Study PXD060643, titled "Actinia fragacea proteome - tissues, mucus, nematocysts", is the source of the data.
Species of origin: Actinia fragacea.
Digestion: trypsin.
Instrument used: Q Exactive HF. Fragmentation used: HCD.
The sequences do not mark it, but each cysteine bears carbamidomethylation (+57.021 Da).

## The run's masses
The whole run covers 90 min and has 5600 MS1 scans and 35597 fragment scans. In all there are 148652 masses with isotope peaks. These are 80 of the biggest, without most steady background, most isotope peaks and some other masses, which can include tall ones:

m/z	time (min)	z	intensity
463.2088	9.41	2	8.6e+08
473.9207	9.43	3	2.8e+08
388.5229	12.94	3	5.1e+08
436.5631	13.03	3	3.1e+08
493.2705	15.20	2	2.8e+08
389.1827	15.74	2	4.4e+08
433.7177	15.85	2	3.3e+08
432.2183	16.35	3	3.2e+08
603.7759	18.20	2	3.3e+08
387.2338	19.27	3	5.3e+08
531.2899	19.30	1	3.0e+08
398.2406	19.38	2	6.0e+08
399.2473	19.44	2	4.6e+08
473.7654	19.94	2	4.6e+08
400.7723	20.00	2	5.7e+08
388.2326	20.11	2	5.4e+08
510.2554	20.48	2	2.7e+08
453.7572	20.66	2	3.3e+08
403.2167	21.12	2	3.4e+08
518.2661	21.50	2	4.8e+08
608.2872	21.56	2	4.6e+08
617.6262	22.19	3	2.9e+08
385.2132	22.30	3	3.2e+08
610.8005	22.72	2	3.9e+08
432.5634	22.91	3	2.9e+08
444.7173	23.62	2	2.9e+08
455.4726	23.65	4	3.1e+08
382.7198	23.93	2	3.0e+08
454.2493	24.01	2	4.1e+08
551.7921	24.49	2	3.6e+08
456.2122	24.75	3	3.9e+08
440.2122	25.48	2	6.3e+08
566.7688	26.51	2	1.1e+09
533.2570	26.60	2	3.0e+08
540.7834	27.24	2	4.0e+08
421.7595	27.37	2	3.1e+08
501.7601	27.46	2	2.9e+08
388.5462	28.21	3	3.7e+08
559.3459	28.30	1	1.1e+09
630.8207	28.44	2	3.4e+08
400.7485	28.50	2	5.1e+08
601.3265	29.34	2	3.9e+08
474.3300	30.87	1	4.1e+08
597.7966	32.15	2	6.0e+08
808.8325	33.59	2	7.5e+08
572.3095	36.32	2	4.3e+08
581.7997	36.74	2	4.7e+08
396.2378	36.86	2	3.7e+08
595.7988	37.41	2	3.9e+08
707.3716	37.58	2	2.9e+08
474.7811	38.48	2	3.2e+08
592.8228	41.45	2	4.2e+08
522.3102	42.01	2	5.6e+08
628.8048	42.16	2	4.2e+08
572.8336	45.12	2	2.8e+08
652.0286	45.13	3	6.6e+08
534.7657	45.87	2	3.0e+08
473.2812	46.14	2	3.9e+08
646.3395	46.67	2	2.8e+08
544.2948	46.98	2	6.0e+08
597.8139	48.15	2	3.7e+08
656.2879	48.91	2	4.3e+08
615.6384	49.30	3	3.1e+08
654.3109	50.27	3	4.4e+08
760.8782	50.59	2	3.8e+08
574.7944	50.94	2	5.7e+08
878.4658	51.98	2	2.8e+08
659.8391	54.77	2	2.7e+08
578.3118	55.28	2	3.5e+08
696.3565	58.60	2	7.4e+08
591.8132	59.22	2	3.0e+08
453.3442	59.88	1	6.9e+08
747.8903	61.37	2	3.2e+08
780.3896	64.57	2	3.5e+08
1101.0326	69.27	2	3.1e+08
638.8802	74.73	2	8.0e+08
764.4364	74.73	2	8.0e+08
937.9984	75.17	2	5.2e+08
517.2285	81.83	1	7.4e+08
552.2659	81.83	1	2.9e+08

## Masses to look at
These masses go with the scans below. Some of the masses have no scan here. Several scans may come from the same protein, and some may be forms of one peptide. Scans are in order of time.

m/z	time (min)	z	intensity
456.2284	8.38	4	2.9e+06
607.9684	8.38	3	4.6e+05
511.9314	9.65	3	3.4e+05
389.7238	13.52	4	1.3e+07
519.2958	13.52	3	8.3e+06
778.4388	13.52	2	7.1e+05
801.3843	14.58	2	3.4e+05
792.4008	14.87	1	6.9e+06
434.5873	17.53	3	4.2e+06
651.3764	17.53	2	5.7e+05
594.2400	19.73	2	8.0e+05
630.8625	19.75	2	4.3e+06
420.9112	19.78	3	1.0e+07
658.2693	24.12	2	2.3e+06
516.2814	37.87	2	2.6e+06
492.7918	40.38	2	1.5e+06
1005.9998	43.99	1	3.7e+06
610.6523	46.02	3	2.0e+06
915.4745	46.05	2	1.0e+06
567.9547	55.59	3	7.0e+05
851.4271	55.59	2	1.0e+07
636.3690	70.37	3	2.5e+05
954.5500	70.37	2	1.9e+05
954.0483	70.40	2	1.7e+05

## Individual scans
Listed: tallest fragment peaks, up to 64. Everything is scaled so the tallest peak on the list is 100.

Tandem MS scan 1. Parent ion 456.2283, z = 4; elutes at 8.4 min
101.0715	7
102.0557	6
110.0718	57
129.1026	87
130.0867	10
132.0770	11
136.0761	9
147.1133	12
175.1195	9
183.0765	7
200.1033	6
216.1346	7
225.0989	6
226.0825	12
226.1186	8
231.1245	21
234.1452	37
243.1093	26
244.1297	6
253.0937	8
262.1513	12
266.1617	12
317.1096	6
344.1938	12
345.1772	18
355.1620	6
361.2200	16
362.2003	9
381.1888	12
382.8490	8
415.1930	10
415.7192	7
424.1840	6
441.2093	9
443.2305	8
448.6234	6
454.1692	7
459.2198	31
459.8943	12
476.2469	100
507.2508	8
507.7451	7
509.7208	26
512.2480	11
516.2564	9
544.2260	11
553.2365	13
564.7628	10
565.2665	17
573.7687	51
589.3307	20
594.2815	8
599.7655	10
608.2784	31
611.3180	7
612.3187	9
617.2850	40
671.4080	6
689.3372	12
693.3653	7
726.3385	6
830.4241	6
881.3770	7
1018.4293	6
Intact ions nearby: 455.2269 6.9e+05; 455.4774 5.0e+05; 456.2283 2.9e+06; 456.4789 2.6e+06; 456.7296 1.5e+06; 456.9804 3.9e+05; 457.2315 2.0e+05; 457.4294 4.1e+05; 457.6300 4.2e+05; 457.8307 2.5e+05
Ions assigned: 147.1133 y1, 234.1452 y2, 362.2003 y3, 476.2469 y4, 589.3307 y5, 565.2665 y10²⁺, 266.1617 b2, 381.1888 b3, 693.3653 b6, 830.4241 b7, 415.7192 b7²⁺, 516.2564 b9²⁺, 573.7687 b10²⁺, 382.8490 b10³⁺, 617.2850 b11²⁺, 129.1026 y1-H2O, 130.0867 y1-NH3, 216.1346 y2-H2O, 344.1938 y3-H2O, 345.1772 y3-NH3, 459.2198 y4-NH3, 507.2508 b9-H2O²⁺, 507.7451 b9-NH3²⁺, 564.7628 b10-H2O²⁺, 608.2784 b11-H2O²⁺, 225.0989 int(HS), 243.1093 int(NQ), 253.0937 int(HD), 317.1096 int(SND), 454.1692 int(HSND), 101.0715 immonium Q, 110.0718 immonium H
Assignment: KHDVNVHSNDSINQSK [99%]

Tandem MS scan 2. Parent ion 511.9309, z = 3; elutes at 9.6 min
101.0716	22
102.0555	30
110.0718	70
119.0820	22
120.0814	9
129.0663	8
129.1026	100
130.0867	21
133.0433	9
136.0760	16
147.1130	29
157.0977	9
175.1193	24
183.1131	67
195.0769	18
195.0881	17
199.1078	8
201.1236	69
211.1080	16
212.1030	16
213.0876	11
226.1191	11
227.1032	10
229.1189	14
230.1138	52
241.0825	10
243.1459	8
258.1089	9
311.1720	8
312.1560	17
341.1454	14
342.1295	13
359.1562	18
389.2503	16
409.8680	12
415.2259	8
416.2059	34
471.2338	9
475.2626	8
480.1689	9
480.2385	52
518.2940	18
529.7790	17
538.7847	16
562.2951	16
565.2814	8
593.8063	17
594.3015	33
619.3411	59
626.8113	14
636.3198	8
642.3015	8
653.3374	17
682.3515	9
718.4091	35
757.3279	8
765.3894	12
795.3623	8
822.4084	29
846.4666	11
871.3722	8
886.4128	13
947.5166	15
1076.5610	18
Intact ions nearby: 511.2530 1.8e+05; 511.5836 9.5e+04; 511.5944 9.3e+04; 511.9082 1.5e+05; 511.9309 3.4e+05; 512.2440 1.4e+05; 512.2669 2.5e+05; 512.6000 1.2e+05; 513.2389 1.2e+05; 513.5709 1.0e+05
Ions assigned: 147.1130 y1, 389.2503 y3, 518.2940 y4, 619.3411 y5, 718.4091 y6, 846.4666 y7, 947.5166 y8, 1076.5610 y9, 538.7847 y9²⁺, 653.3374 y11²⁺, 229.1189 b2, 129.1026 y1-H2O, 130.0867 y1-NH3, 415.2259 y7-NH3²⁺, 529.7790 y9-H2O²⁺, 593.8063 y10-H2O²⁺, 594.3015 y10-NH3²⁺, 211.1080 b2-H2O, 312.1560 b3-H2O, 102.0555 a1, 201.1236 a2, 341.1454 int(TQE-H2O), 359.1562 int(TQE), 101.0716 immonium Q
Assignment: EVTQETQVTENKK [99%]

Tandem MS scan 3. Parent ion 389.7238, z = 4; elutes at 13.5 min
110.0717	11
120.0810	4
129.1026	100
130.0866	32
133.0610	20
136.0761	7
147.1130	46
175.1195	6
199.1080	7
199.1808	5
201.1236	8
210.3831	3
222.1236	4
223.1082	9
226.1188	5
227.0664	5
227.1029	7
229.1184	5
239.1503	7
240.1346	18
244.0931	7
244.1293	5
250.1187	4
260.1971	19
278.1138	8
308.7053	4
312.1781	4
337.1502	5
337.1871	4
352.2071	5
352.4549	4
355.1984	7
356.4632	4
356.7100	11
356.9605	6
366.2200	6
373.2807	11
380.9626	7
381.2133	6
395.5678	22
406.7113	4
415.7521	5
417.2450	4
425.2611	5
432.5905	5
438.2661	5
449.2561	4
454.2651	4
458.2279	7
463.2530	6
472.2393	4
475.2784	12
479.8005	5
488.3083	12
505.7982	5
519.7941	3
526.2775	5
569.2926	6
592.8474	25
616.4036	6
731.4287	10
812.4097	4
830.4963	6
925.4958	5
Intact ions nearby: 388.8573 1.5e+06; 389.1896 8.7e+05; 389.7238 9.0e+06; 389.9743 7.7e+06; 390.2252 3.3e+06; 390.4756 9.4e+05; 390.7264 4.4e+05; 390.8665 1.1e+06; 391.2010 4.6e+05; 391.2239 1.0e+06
Ions assigned: 147.1130 y1, 260.1971 y2, 373.2807 y3, 488.3083 y4, 616.4036 y5, 308.7053 y5²⁺, 731.4287 y6, 366.2200 y6²⁺, 830.4963 y7, 415.7521 y7²⁺, 479.8005 y8²⁺, 592.8474 y10²⁺, 395.5678 y10³⁺, 438.2661 y11³⁺, 244.0931 b2, 129.1026 y1-H2O, 130.0866 y1-NH3, 227.0664 b2-NH3, 226.1188 b4-H2O²⁺, 526.2775 b9-NH3²⁺, 337.1871 int(KPE-H2O), 355.1984 int(KPE), 454.2651 int(PEKV), 458.2279 int(VDKD), 472.2393 int(EKVD), 569.2926 int(PEKVD)
Assignment: DQKPEKVDKDIIK [99%]

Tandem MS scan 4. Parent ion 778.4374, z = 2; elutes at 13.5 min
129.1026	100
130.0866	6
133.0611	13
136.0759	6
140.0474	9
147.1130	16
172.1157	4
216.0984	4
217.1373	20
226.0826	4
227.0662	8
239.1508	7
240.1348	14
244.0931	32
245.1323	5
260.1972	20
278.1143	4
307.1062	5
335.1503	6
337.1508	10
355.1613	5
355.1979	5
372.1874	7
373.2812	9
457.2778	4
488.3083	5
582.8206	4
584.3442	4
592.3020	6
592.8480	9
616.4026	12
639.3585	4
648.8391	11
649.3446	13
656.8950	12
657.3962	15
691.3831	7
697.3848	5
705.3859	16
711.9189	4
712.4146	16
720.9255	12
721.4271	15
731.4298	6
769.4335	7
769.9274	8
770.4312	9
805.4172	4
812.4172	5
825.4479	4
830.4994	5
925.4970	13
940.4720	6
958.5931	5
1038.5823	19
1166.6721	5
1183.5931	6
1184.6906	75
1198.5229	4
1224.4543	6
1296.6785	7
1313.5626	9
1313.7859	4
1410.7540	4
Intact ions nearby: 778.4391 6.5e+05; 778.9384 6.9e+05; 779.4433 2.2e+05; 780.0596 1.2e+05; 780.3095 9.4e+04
The same neutral mass as scan 3, at another charge and at about the same time. Shared peaks include scan 3's y1, y2, y3, y4, y5, y6, y7 and y10²⁺.
Ions assigned: 147.1130 y1, 260.1972 y2, 373.2812 y3, 488.3083 y4, 616.4026 y5, 731.4298 y6, 830.4994 y7, 958.5931 y8, 1184.6906 y10, 592.8480 y10²⁺, 656.8950 y11²⁺, 720.9255 y12²⁺, 244.0931 b2, 372.1874 b3, 825.4479 b7, 940.4720 b8, 1183.5931 b10, 592.3020 b10²⁺, 1296.6785 b11, 648.8391 b11²⁺, 705.3859 b12²⁺, 129.1026 y1-H2O, 130.0866 y1-NH3, 1166.6721 y10-H2O, 711.9189 y12-H2O²⁺, 712.4146 y12-NH3²⁺, 226.0826 b2-H2O, 227.0662 b2-NH3, 355.1613 b3-NH3, 216.0984 a2, 769.4335 prec-H2O²⁺, 769.9274 prec-NH3²⁺, 355.1979 int(KPE), 697.3848 int(PEKVDK), 649.3446 b11²⁺ isotope, 657.3962 y11²⁺ isotope, 721.4271 y12²⁺ isotope, 770.4312 prec-NH3²⁺ isotope
Assignment: DQKPEKVDKDIIK [99%]

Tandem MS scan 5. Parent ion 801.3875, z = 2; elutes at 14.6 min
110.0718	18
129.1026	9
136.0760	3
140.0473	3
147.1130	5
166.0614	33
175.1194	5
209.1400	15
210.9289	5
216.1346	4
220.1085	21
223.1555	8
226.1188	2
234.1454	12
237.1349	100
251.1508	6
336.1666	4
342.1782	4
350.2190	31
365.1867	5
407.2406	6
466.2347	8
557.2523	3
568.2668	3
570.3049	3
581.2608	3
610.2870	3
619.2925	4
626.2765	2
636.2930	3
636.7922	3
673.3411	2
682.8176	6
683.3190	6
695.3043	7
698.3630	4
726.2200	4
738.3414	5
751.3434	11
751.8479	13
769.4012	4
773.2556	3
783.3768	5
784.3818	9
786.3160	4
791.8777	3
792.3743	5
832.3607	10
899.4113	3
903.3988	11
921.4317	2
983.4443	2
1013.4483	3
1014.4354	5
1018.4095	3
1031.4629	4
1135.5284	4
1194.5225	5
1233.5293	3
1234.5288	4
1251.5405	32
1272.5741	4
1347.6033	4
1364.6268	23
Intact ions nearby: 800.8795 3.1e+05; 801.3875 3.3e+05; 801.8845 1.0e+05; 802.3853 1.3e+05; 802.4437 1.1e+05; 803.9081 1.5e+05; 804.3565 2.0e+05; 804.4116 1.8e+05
Ions assigned: 147.1130 y1, 234.1454 y2, 365.1867 y3, 466.2347 y4, 581.2608 y5, 695.3043 y6, 832.3607 y7, 903.3988 y8, 1031.4629 y9, 1194.5225 y10, 1251.5405 y11, 626.2765 y11²⁺, 1364.6268 y12, 682.8176 y12²⁺, 751.3434 y13²⁺, 237.1349 b2, 350.2190 b3, 407.2406 b4, 570.3049 b5, 698.3630 b6, 769.4012 b7, 1135.5284 b10, 568.2668 b10²⁺, 129.1026 y1-H2O, 216.1346 y2-H2O, 1013.4483 y9-H2O, 1014.4354 y9-NH3, 1233.5293 y11-H2O, 1347.6033 y12-NH3, 209.1400 a2, 791.8777 prec-H2O²⁺, 792.3743 prec-NH3²⁺, 223.1555 int(HI-CO), 251.1508 int(HI), 110.0718 immonium H, 136.0760 immonium Y, 683.3190 y12²⁺ isotope, 751.8479 y13²⁺ isotope, 1234.5288 y11-H2O isotope
Assignment: VHIGYQAHNDTMSK at M+1 [99%]

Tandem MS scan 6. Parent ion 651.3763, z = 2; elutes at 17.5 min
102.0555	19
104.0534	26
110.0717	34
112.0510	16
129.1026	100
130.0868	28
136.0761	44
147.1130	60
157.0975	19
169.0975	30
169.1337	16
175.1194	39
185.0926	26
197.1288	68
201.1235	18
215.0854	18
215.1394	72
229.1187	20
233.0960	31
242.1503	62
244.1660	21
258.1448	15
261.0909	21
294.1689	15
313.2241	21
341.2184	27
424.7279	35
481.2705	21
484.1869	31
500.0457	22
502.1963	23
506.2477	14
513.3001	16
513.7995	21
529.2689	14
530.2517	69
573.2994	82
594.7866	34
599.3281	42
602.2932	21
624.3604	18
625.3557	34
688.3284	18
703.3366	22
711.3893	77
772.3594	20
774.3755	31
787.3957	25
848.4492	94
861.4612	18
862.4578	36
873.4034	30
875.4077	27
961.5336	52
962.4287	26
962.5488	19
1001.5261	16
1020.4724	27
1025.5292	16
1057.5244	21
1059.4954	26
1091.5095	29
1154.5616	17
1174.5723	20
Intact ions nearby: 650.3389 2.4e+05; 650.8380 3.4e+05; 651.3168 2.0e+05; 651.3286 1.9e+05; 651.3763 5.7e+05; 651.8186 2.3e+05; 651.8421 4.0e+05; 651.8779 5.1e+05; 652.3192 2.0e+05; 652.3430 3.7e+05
Ions assigned: 175.1194 y1, 624.3604 y6, 711.3893 y7, 848.4492 y8, 424.7279 y8²⁺, 961.5336 y9, 481.2705 y9²⁺, 242.1503 b3, 341.2184 b4, 313.2241 a4, 110.0717 immonium H
Assignment: AGLVLHSAIHGAR [99%]

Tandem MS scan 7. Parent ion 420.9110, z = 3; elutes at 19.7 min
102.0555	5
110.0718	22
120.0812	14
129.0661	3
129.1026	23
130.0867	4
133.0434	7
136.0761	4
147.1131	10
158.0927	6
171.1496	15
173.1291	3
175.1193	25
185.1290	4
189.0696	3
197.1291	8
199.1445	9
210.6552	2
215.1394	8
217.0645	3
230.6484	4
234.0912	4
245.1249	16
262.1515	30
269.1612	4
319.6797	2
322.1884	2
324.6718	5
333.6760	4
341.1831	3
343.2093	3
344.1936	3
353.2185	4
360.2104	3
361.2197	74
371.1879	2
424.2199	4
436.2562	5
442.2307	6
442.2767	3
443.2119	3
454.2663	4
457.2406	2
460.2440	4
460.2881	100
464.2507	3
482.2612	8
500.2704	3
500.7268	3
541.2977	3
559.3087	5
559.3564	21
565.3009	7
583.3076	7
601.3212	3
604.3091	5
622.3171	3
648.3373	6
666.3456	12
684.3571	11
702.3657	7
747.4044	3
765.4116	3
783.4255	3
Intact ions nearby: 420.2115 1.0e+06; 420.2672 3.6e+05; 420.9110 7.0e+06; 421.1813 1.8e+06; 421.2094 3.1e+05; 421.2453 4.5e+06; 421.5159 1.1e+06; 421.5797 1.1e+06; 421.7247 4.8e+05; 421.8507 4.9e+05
Ions assigned: 175.1193 y1, 262.1515 y2, 361.2197 y3, 460.2881 y4, 230.6484 y4²⁺, 559.3564 y5, 500.2704 b4, 601.3212 b5, 702.3657 b6, 158.0927 y1-NH3, 245.1249 y2-NH3, 343.2093 y3-H2O, 344.1936 y3-NH3, 442.2767 y4-H2O, 353.2185 b3-H2O, 482.2612 b4-H2O, 583.3076 b5-H2O, 684.3571 b6-H2O, 783.4255 b7-H2O, 102.0555 a1, 215.1394 a2, 171.1496 int(VV-CO), 199.1445 int(VV), 460.2440 int(KETT)
Assignment: EIKETTVVVSR [99%]

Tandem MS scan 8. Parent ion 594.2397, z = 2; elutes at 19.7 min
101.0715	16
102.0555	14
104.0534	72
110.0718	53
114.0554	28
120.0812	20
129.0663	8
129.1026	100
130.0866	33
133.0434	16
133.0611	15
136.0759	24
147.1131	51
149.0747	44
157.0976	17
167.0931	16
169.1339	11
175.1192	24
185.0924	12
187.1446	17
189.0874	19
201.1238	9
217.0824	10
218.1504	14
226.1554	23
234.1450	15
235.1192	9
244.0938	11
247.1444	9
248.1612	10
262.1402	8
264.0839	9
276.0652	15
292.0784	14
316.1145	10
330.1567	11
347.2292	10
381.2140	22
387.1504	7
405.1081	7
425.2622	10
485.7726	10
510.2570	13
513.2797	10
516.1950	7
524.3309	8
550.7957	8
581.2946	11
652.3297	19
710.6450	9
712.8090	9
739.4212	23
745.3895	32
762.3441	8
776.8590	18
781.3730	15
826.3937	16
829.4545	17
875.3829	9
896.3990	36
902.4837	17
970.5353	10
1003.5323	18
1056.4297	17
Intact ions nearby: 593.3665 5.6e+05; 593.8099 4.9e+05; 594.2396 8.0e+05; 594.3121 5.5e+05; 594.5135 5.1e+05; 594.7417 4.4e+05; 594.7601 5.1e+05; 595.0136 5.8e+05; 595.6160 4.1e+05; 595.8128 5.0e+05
Ions assigned: 147.1131 y1, 218.1504 y2, 381.2140 y3, 510.2570 y4, 581.2946 y5, 652.3297 y6, 781.3730 y7, 896.3990 y8, 1056.4297 y9, 292.0784 b2, 129.1026 y1-H2O, 130.0866 y1-NH3, 201.1238 y2-NH3, 264.0839 a2, 316.1145 int(DEA), 387.1504 int(DEAA), 405.1081 int(CDE), 102.0555 immonium E, 104.0534 immonium M, 133.0434 immonium C(cam), 136.0759 immonium Y
Assignment: MCDEAAEYAK [99%]

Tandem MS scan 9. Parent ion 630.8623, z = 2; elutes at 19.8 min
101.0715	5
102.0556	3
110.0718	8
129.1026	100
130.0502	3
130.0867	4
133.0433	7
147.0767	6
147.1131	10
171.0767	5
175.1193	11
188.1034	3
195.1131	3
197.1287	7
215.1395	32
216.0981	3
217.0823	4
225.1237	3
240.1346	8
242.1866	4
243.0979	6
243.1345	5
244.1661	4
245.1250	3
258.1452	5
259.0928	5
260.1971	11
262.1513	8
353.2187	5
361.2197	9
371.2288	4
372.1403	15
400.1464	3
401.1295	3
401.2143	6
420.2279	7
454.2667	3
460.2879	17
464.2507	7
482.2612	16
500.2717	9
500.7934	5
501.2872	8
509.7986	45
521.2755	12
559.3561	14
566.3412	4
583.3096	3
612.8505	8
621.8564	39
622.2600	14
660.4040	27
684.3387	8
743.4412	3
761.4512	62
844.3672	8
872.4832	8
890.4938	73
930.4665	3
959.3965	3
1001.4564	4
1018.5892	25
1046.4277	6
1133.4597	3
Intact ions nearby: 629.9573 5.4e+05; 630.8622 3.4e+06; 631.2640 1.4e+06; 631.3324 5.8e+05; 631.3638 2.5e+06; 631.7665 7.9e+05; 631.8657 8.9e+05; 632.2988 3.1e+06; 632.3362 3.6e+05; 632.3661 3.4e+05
The same neutral mass as scan 7, in a different charge state and at about the same time. The peaks in common include that scan's b4, y1, y2, y3, y4 and y5.
Ions assigned: 175.1193 y1, 262.1513 y2, 361.2197 y3, 460.2879 y4, 559.3561 y5, 660.4040 y6, 761.4512 y7, 890.4938 y8, 1018.5892 y9, 509.7986 y9²⁺, 566.3412 y10²⁺, 243.1345 b2, 371.2288 b3, 500.2717 b4, 245.1250 y2-NH3, 743.4412 y7-H2O, 872.4832 y8-H2O, 500.7934 y9-H2O²⁺, 501.2872 y9-NH3²⁺, 225.1237 b2-H2O, 353.2187 b3-H2O, 482.2612 b4-H2O, 583.3096 b5-H2O, 102.0556 a1, 215.1395 a2, 621.8564 prec-H2O²⁺, 240.1346 int(KE-H2O), 242.1866 int(IK), 258.1452 int(KE)
Assignment: EIKETTVVVSR [99%]

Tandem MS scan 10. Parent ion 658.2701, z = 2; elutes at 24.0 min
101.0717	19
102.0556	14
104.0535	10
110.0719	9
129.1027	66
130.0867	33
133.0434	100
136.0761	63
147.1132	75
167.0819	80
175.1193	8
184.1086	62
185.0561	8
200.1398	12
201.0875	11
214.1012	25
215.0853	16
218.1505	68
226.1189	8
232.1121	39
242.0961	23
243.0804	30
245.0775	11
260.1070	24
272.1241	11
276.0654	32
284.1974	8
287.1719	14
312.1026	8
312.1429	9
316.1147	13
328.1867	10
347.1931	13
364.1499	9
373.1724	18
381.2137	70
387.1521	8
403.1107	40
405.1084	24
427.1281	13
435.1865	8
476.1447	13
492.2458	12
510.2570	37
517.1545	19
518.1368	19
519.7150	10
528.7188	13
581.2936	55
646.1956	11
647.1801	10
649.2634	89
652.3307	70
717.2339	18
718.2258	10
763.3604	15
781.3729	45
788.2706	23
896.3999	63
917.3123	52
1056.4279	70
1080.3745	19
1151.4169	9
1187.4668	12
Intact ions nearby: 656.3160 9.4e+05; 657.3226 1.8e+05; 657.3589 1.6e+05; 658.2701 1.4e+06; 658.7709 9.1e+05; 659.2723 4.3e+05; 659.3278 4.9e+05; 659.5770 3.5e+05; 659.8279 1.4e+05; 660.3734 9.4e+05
Compared with scan 8, the neutral mass is about 128.06 Da heavier. Recurring here: that scan's y2, y3, y4, y5, y6, y7, y8 and y9.
Ions assigned: 147.1132 y1, 218.1505 y2, 381.2137 y3, 510.2570 y4, 581.2936 y5, 652.3307 y6, 781.3729 y7, 896.3999 y8, 1056.4279 y9, 528.7188 y9²⁺, 1187.4668 y10, 260.1070 b2, 129.1027 y1-H2O, 130.0867 y1-NH3, 200.1398 y2-H2O, 492.2458 y4-H2O, 763.3604 y7-H2O, 519.7150 y9-H2O²⁺, 242.0961 b2-H2O, 243.0804 b2-NH3, 403.1107 b3-NH3, 517.1545 b4-H2O, 518.1368 b4-NH3, 646.1956 b5-H2O, 647.1801 b5-NH3, 717.2339 b6-H2O, 788.2706 b7-H2O, 917.3123 b8-H2O, 1080.3745 b9-H2O, 1151.4169 b10-H2O, 101.0717 a1, 232.1121 a2, 649.2634 prec-H2O²⁺, 201.0875 int(EA), 245.0775 int(DE), 272.1241 int(EAA), 276.0654 int(CD), 316.1147 int(DEA), 364.1499 int(AEY), 387.1521 int(DEAA), 405.1084 int(CDE), 435.1865 int(AAEY), 476.1447 int(CDEA), 102.0556 immonium E, 104.0535 immonium M, 133.0434 immonium C(cam), 136.0761 immonium Y
Assignment: QMCDEAAEYAK [99%]

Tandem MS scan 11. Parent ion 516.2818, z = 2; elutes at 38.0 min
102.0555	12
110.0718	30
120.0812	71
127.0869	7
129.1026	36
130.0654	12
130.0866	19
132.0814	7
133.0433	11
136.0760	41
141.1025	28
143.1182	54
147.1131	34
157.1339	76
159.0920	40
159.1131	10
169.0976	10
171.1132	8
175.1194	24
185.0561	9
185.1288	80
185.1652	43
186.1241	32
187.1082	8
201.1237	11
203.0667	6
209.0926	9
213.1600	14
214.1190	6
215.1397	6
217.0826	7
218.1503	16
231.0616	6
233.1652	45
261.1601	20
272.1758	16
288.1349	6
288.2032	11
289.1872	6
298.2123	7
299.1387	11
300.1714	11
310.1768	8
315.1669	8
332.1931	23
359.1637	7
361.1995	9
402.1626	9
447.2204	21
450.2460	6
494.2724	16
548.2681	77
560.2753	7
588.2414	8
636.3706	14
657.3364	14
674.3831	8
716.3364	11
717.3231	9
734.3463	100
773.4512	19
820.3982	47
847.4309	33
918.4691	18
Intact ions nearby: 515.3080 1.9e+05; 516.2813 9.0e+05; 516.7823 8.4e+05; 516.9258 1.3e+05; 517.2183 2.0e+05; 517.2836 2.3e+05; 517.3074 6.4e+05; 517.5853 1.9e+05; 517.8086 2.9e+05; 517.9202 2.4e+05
Ions assigned: 147.1131 y1, 218.1503 y2, 332.1931 y3, 447.2204 y4, 548.2681 y5, 734.3463 y6, 847.4309 y7, 918.4691 y8, 185.1288 b2, 298.2123 b3, 129.1026 y1-H2O, 130.0866 y1-NH3, 201.1237 y2-NH3, 315.1669 y3-NH3, 716.3364 y6-H2O, 717.3231 y6-NH3, 359.1637 y6-NH3²⁺, 157.1339 a2, 217.0826 int(TD), 272.1758 int(IW-CO), 288.1349 int(WT), 300.1714 int(IW), 402.1626 int(TDNA), 159.0920 immonium W
Assignment: LAIWTDNAK [99%]

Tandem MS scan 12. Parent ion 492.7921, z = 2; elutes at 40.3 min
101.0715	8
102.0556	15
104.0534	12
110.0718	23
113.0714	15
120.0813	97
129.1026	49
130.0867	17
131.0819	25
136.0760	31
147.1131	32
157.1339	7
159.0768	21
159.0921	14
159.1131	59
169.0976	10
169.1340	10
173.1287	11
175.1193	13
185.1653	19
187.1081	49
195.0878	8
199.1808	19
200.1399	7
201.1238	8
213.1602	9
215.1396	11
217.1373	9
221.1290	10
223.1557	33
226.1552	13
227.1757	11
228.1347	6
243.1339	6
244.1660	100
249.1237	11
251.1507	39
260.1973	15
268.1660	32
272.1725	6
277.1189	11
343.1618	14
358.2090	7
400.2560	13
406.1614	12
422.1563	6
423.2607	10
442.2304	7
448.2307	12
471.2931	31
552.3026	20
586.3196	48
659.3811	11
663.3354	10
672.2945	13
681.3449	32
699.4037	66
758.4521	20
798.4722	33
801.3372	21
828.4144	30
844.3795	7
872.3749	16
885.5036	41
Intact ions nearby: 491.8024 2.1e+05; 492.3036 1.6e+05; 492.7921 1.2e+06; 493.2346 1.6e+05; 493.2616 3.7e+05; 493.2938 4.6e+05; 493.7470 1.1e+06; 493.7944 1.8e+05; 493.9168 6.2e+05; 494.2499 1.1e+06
Ions assigned: 147.1131 y1, 244.1660 y2, 471.2931 y5, 586.3196 y6, 699.4037 y7, 798.4722 y8, 885.5036 y9, 187.1081 b2, 129.1026 y1-H2O, 130.0867 y1-NH3, 226.1552 y2-H2O, 169.0976 b2-H2O, 268.1660 b3-H2O, 159.1131 a2, 228.1347 int(GGL), 343.1618 int(LDGG)
Assignment: VSVLDGGLPK [99%]

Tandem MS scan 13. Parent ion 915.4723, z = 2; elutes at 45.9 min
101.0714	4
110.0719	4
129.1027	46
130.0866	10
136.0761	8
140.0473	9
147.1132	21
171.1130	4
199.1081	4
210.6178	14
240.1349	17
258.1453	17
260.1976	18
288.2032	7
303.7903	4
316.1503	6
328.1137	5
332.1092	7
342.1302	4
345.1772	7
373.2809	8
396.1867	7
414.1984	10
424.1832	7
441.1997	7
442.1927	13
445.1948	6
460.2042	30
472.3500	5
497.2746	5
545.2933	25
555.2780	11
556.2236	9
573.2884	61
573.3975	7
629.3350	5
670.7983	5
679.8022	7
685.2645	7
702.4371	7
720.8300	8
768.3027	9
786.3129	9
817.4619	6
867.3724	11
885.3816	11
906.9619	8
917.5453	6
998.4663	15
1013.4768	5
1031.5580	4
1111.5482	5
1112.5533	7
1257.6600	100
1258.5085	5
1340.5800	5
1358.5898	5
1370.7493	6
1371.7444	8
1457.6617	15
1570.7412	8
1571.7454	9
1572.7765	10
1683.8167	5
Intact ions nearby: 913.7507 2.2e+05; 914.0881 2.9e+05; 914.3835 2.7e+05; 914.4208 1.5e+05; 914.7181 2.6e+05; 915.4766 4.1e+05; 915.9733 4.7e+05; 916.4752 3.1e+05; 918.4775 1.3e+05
Ions assigned: 147.1132 y1, 260.1976 y2, 373.2809 y3, 472.3500 y4, 573.3975 y5, 702.4371 y6, 817.4619 y7, 1031.5580 y9, 1257.6600 y11, 629.3350 y11²⁺, 1370.7493 y12, 258.1453 b2, 345.1772 b3, 460.2042 b4, 573.2884 b5, 1013.4768 b9, 1358.5898 b12, 679.8022 b12²⁺, 1457.6617 b13, 1570.7412 b14, 1683.8167 b15, 129.1027 y1-H2O, 130.0866 y1-NH3, 240.1349 b2-H2O, 442.1927 b4-H2O, 555.2780 b5-H2O, 1340.5800 b12-H2O, 670.7983 b12-H2O²⁺, 720.8300 b13-NH3²⁺, 545.2933 a5, 906.9619 prec-NH3²⁺, 316.1503 int(SDI), 332.1092 int(ESD), 342.1302 int(PED), 441.1997 int(PEDV), 445.1948 int(ESDI), 556.2236 int(PEDVD), 685.2645 int(PEDVDE), 1371.7444 y12 isotope, 1571.7454 b14 isotope
Assignment: KESDIPEDVDETVIIK [99%]

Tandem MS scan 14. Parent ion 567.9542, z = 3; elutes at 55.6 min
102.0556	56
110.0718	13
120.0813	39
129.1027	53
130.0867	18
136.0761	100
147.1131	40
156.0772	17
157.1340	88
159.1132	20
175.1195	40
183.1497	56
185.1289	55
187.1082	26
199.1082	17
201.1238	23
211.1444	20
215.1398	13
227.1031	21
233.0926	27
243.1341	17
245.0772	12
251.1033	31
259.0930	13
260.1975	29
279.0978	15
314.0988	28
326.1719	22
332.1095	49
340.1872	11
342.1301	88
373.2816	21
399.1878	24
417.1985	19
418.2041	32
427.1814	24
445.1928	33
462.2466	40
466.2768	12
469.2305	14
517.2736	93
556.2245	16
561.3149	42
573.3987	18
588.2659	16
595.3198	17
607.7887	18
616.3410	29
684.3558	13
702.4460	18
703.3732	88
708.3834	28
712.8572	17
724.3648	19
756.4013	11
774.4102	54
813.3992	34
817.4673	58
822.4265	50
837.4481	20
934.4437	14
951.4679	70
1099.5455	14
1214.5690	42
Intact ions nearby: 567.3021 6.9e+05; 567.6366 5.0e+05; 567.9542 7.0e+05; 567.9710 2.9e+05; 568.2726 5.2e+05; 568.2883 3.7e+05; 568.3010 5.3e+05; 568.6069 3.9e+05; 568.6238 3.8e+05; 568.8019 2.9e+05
Against scan 13, this peptide measures about 128.09 Da lighter. Recurring here: scan 13's y1, y2, y3, y5, y6 and y7. Shifted by that mass: scan 13's b4 to 332.1095 (b3 here), b5 to 445.1928 (b4 here).
Ions assigned: 147.1131 y1, 260.1975 y2, 373.2816 y3, 573.3987 y5, 702.4460 y6, 817.4673 y7, 332.1095 b3, 445.1928 b4, 129.1027 y1-H2O, 130.0867 y1-NH3, 314.0988 b3-H2O, 427.1814 b4-H2O, 102.0556 a1, 417.1985 a4
Assignment: ESDIPEDVDETVIIK [99%]

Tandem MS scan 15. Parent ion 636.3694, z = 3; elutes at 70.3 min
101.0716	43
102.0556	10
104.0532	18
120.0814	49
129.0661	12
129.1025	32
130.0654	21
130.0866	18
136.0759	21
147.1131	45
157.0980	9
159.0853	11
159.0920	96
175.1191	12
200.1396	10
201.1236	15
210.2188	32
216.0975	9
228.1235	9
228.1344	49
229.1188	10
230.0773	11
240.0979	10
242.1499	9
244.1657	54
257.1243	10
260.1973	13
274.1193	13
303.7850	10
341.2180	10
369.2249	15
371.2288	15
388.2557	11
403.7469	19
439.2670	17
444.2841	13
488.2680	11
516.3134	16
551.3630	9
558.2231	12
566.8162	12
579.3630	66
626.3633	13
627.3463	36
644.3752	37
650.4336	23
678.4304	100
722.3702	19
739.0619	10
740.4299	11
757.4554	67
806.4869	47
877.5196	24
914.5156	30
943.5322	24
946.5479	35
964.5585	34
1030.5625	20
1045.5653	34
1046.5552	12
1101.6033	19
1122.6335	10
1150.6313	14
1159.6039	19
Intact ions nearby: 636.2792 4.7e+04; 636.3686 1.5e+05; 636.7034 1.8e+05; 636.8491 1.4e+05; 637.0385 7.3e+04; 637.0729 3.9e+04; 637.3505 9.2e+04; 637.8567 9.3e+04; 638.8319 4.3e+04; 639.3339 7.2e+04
Ions assigned: 147.1131 y1, 260.1973 y2, 388.2557 y3, 516.3134 y4, 644.3752 y5, 757.4554 y6, 943.5322 y7, 1030.5625 y8, 1101.6033 y9, 369.2249 b3, 579.3630 b5, 678.4304 b6, 806.4869 b7, 403.7469 b7²⁺, 877.5196 b8, 439.2670 b8²⁺, 964.5585 b9, 1150.6313 b10, 129.1025 y1-H2O, 130.0866 y1-NH3, 371.2288 y3-NH3, 627.3463 y5-NH3, 740.4299 y6-NH3, 946.5479 b9-H2O, 566.8162 b10-H2O²⁺, 551.3630 a5, 650.4336 a6, 200.1396 int(VQ-CO), 228.1344 int(VQ), 242.1499 int(LQ), 257.1243 int(QQ), 274.1193 int(SW), 341.2180 int(LVQ), 101.0716 immonium Q, 159.0920 immonium W
Assignment: (ac)-AVRPLVQASWLQQQLK [99%]

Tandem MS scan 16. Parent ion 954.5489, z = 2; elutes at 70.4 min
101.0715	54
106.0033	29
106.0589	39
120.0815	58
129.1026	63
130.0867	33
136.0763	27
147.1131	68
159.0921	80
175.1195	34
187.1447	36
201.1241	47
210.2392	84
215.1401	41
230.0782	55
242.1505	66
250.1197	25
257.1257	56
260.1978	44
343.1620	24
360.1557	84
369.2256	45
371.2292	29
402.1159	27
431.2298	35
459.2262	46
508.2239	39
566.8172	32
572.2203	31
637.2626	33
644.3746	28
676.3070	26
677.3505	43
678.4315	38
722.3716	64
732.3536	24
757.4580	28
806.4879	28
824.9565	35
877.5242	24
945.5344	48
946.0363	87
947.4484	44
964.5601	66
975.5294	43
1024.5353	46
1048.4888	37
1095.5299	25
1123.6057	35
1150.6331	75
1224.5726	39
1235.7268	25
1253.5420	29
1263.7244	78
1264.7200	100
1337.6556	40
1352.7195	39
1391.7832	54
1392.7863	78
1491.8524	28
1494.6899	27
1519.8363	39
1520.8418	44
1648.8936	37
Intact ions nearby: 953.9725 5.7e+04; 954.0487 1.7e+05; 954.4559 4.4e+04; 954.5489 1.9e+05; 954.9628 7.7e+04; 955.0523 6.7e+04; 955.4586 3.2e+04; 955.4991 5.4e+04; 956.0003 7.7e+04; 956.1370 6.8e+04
Ions assigned: none made
Assignment: not identified

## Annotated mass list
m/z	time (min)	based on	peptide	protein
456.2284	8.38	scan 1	KHDVNVHSNDSINQSK	Alpha-adducin-like (A0A6P8HWJ8)
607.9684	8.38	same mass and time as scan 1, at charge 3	KHDVNVHSNDSINQSK	Alpha-adducin-like (A0A6P8HWJ8)
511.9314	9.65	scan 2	EVTQETQVTENKK	Alpha-adducin-like (A0A6P8HWJ8)
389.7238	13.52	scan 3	DQKPEKVDKDIIK	Alpha-adducin-like (A0A6P8HWJ8)
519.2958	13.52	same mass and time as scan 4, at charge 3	DQKPEKVDKDIIK	Alpha-adducin-like (A0A6P8HWJ8)
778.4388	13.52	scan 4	DQKPEKVDKDIIK	Alpha-adducin-like (A0A6P8HWJ8)
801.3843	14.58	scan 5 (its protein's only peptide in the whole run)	VHIGYQAHNDTMSK at M+1	Eukaryotic translation initiation factor 4E-1A-like (A0A6P8HZ20) (rests on one peptide)
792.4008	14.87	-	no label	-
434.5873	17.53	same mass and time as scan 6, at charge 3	AGLVLHSAIHGAR	Alpha-adducin-like (A0A6P8HWJ8)
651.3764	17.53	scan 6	AGLVLHSAIHGAR	Alpha-adducin-like (A0A6P8HWJ8)
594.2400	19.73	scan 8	MCDEAAEYAK	Protein PRY1-like (A0A6P8I867)
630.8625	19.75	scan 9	EIKETTVVVSR	Alpha-adducin-like (A0A6P8HWJ8)
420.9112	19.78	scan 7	EIKETTVVVSR	Alpha-adducin-like (A0A6P8HWJ8)
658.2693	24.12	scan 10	QMCDEAAEYAK	Protein PRY1-like (A0A6P8I867)
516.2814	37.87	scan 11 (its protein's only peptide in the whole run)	LAIWTDNAK	Eukaryotic translation initiation factor 4E-1A-like (A0A6P8HZ20) (rests on one peptide)
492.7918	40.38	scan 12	VSVLDGGLPK	3-mercaptopyruvate sulfurtransferase-like (A0A6P8HFY5)
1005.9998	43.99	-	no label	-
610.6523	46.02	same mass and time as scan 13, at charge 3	KESDIPEDVDETVIIK	Alpha-adducin-like (A0A6P8HWJ8)
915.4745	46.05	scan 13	KESDIPEDVDETVIIK	Alpha-adducin-like (A0A6P8HWJ8)
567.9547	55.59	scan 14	ESDIPEDVDETVIIK	Alpha-adducin-like (A0A6P8HWJ8)
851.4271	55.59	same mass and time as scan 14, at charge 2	ESDIPEDVDETVIIK	Alpha-adducin-like (A0A6P8HWJ8)
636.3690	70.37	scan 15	(ac)-AVRPLVQASWLQQQLK	3-mercaptopyruvate sulfurtransferase-like (A0A6P8HFY5)
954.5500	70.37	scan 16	no label	-
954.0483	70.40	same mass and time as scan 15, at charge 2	(ac)-AVRPLVQASWLQQQLK	3-mercaptopyruvate sulfurtransferase-like (A0A6P8HFY5)

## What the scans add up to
- Scans 1, 2, 3, 4, 6, 7, 9, 13 and 14: 7 peptides of Alpha-adducin-like (LOC116296815, A0A6P8HWJ8, Actinia tenebrosa). These scans cover residues 192-204, 321-336, 433-461, 507-517 and 524-536 of its 629 residues.
- Scans 5 and 11: 2 peptides of Eukaryotic translation initiation factor 4E-1A-like (LOC116296743, A0A6P8HZ20, Actinia tenebrosa). These scans cover residues 165-173 and 195-208 of its 219 residues.
- Scans 8 and 10: 2 peptides of Protein PRY1-like (LOC116300117, A0A6P8I867, Actinia tenebrosa). These scans cover residues 164-174 of its 322 residues.
- Scans 12 and 15: 2 peptides of 3-mercaptopyruvate sulfurtransferase-like (LOC116288800, A0A6P8HFY5, Actinia tenebrosa). These scans cover residues 2-17 and 120-129 of its 294 residues.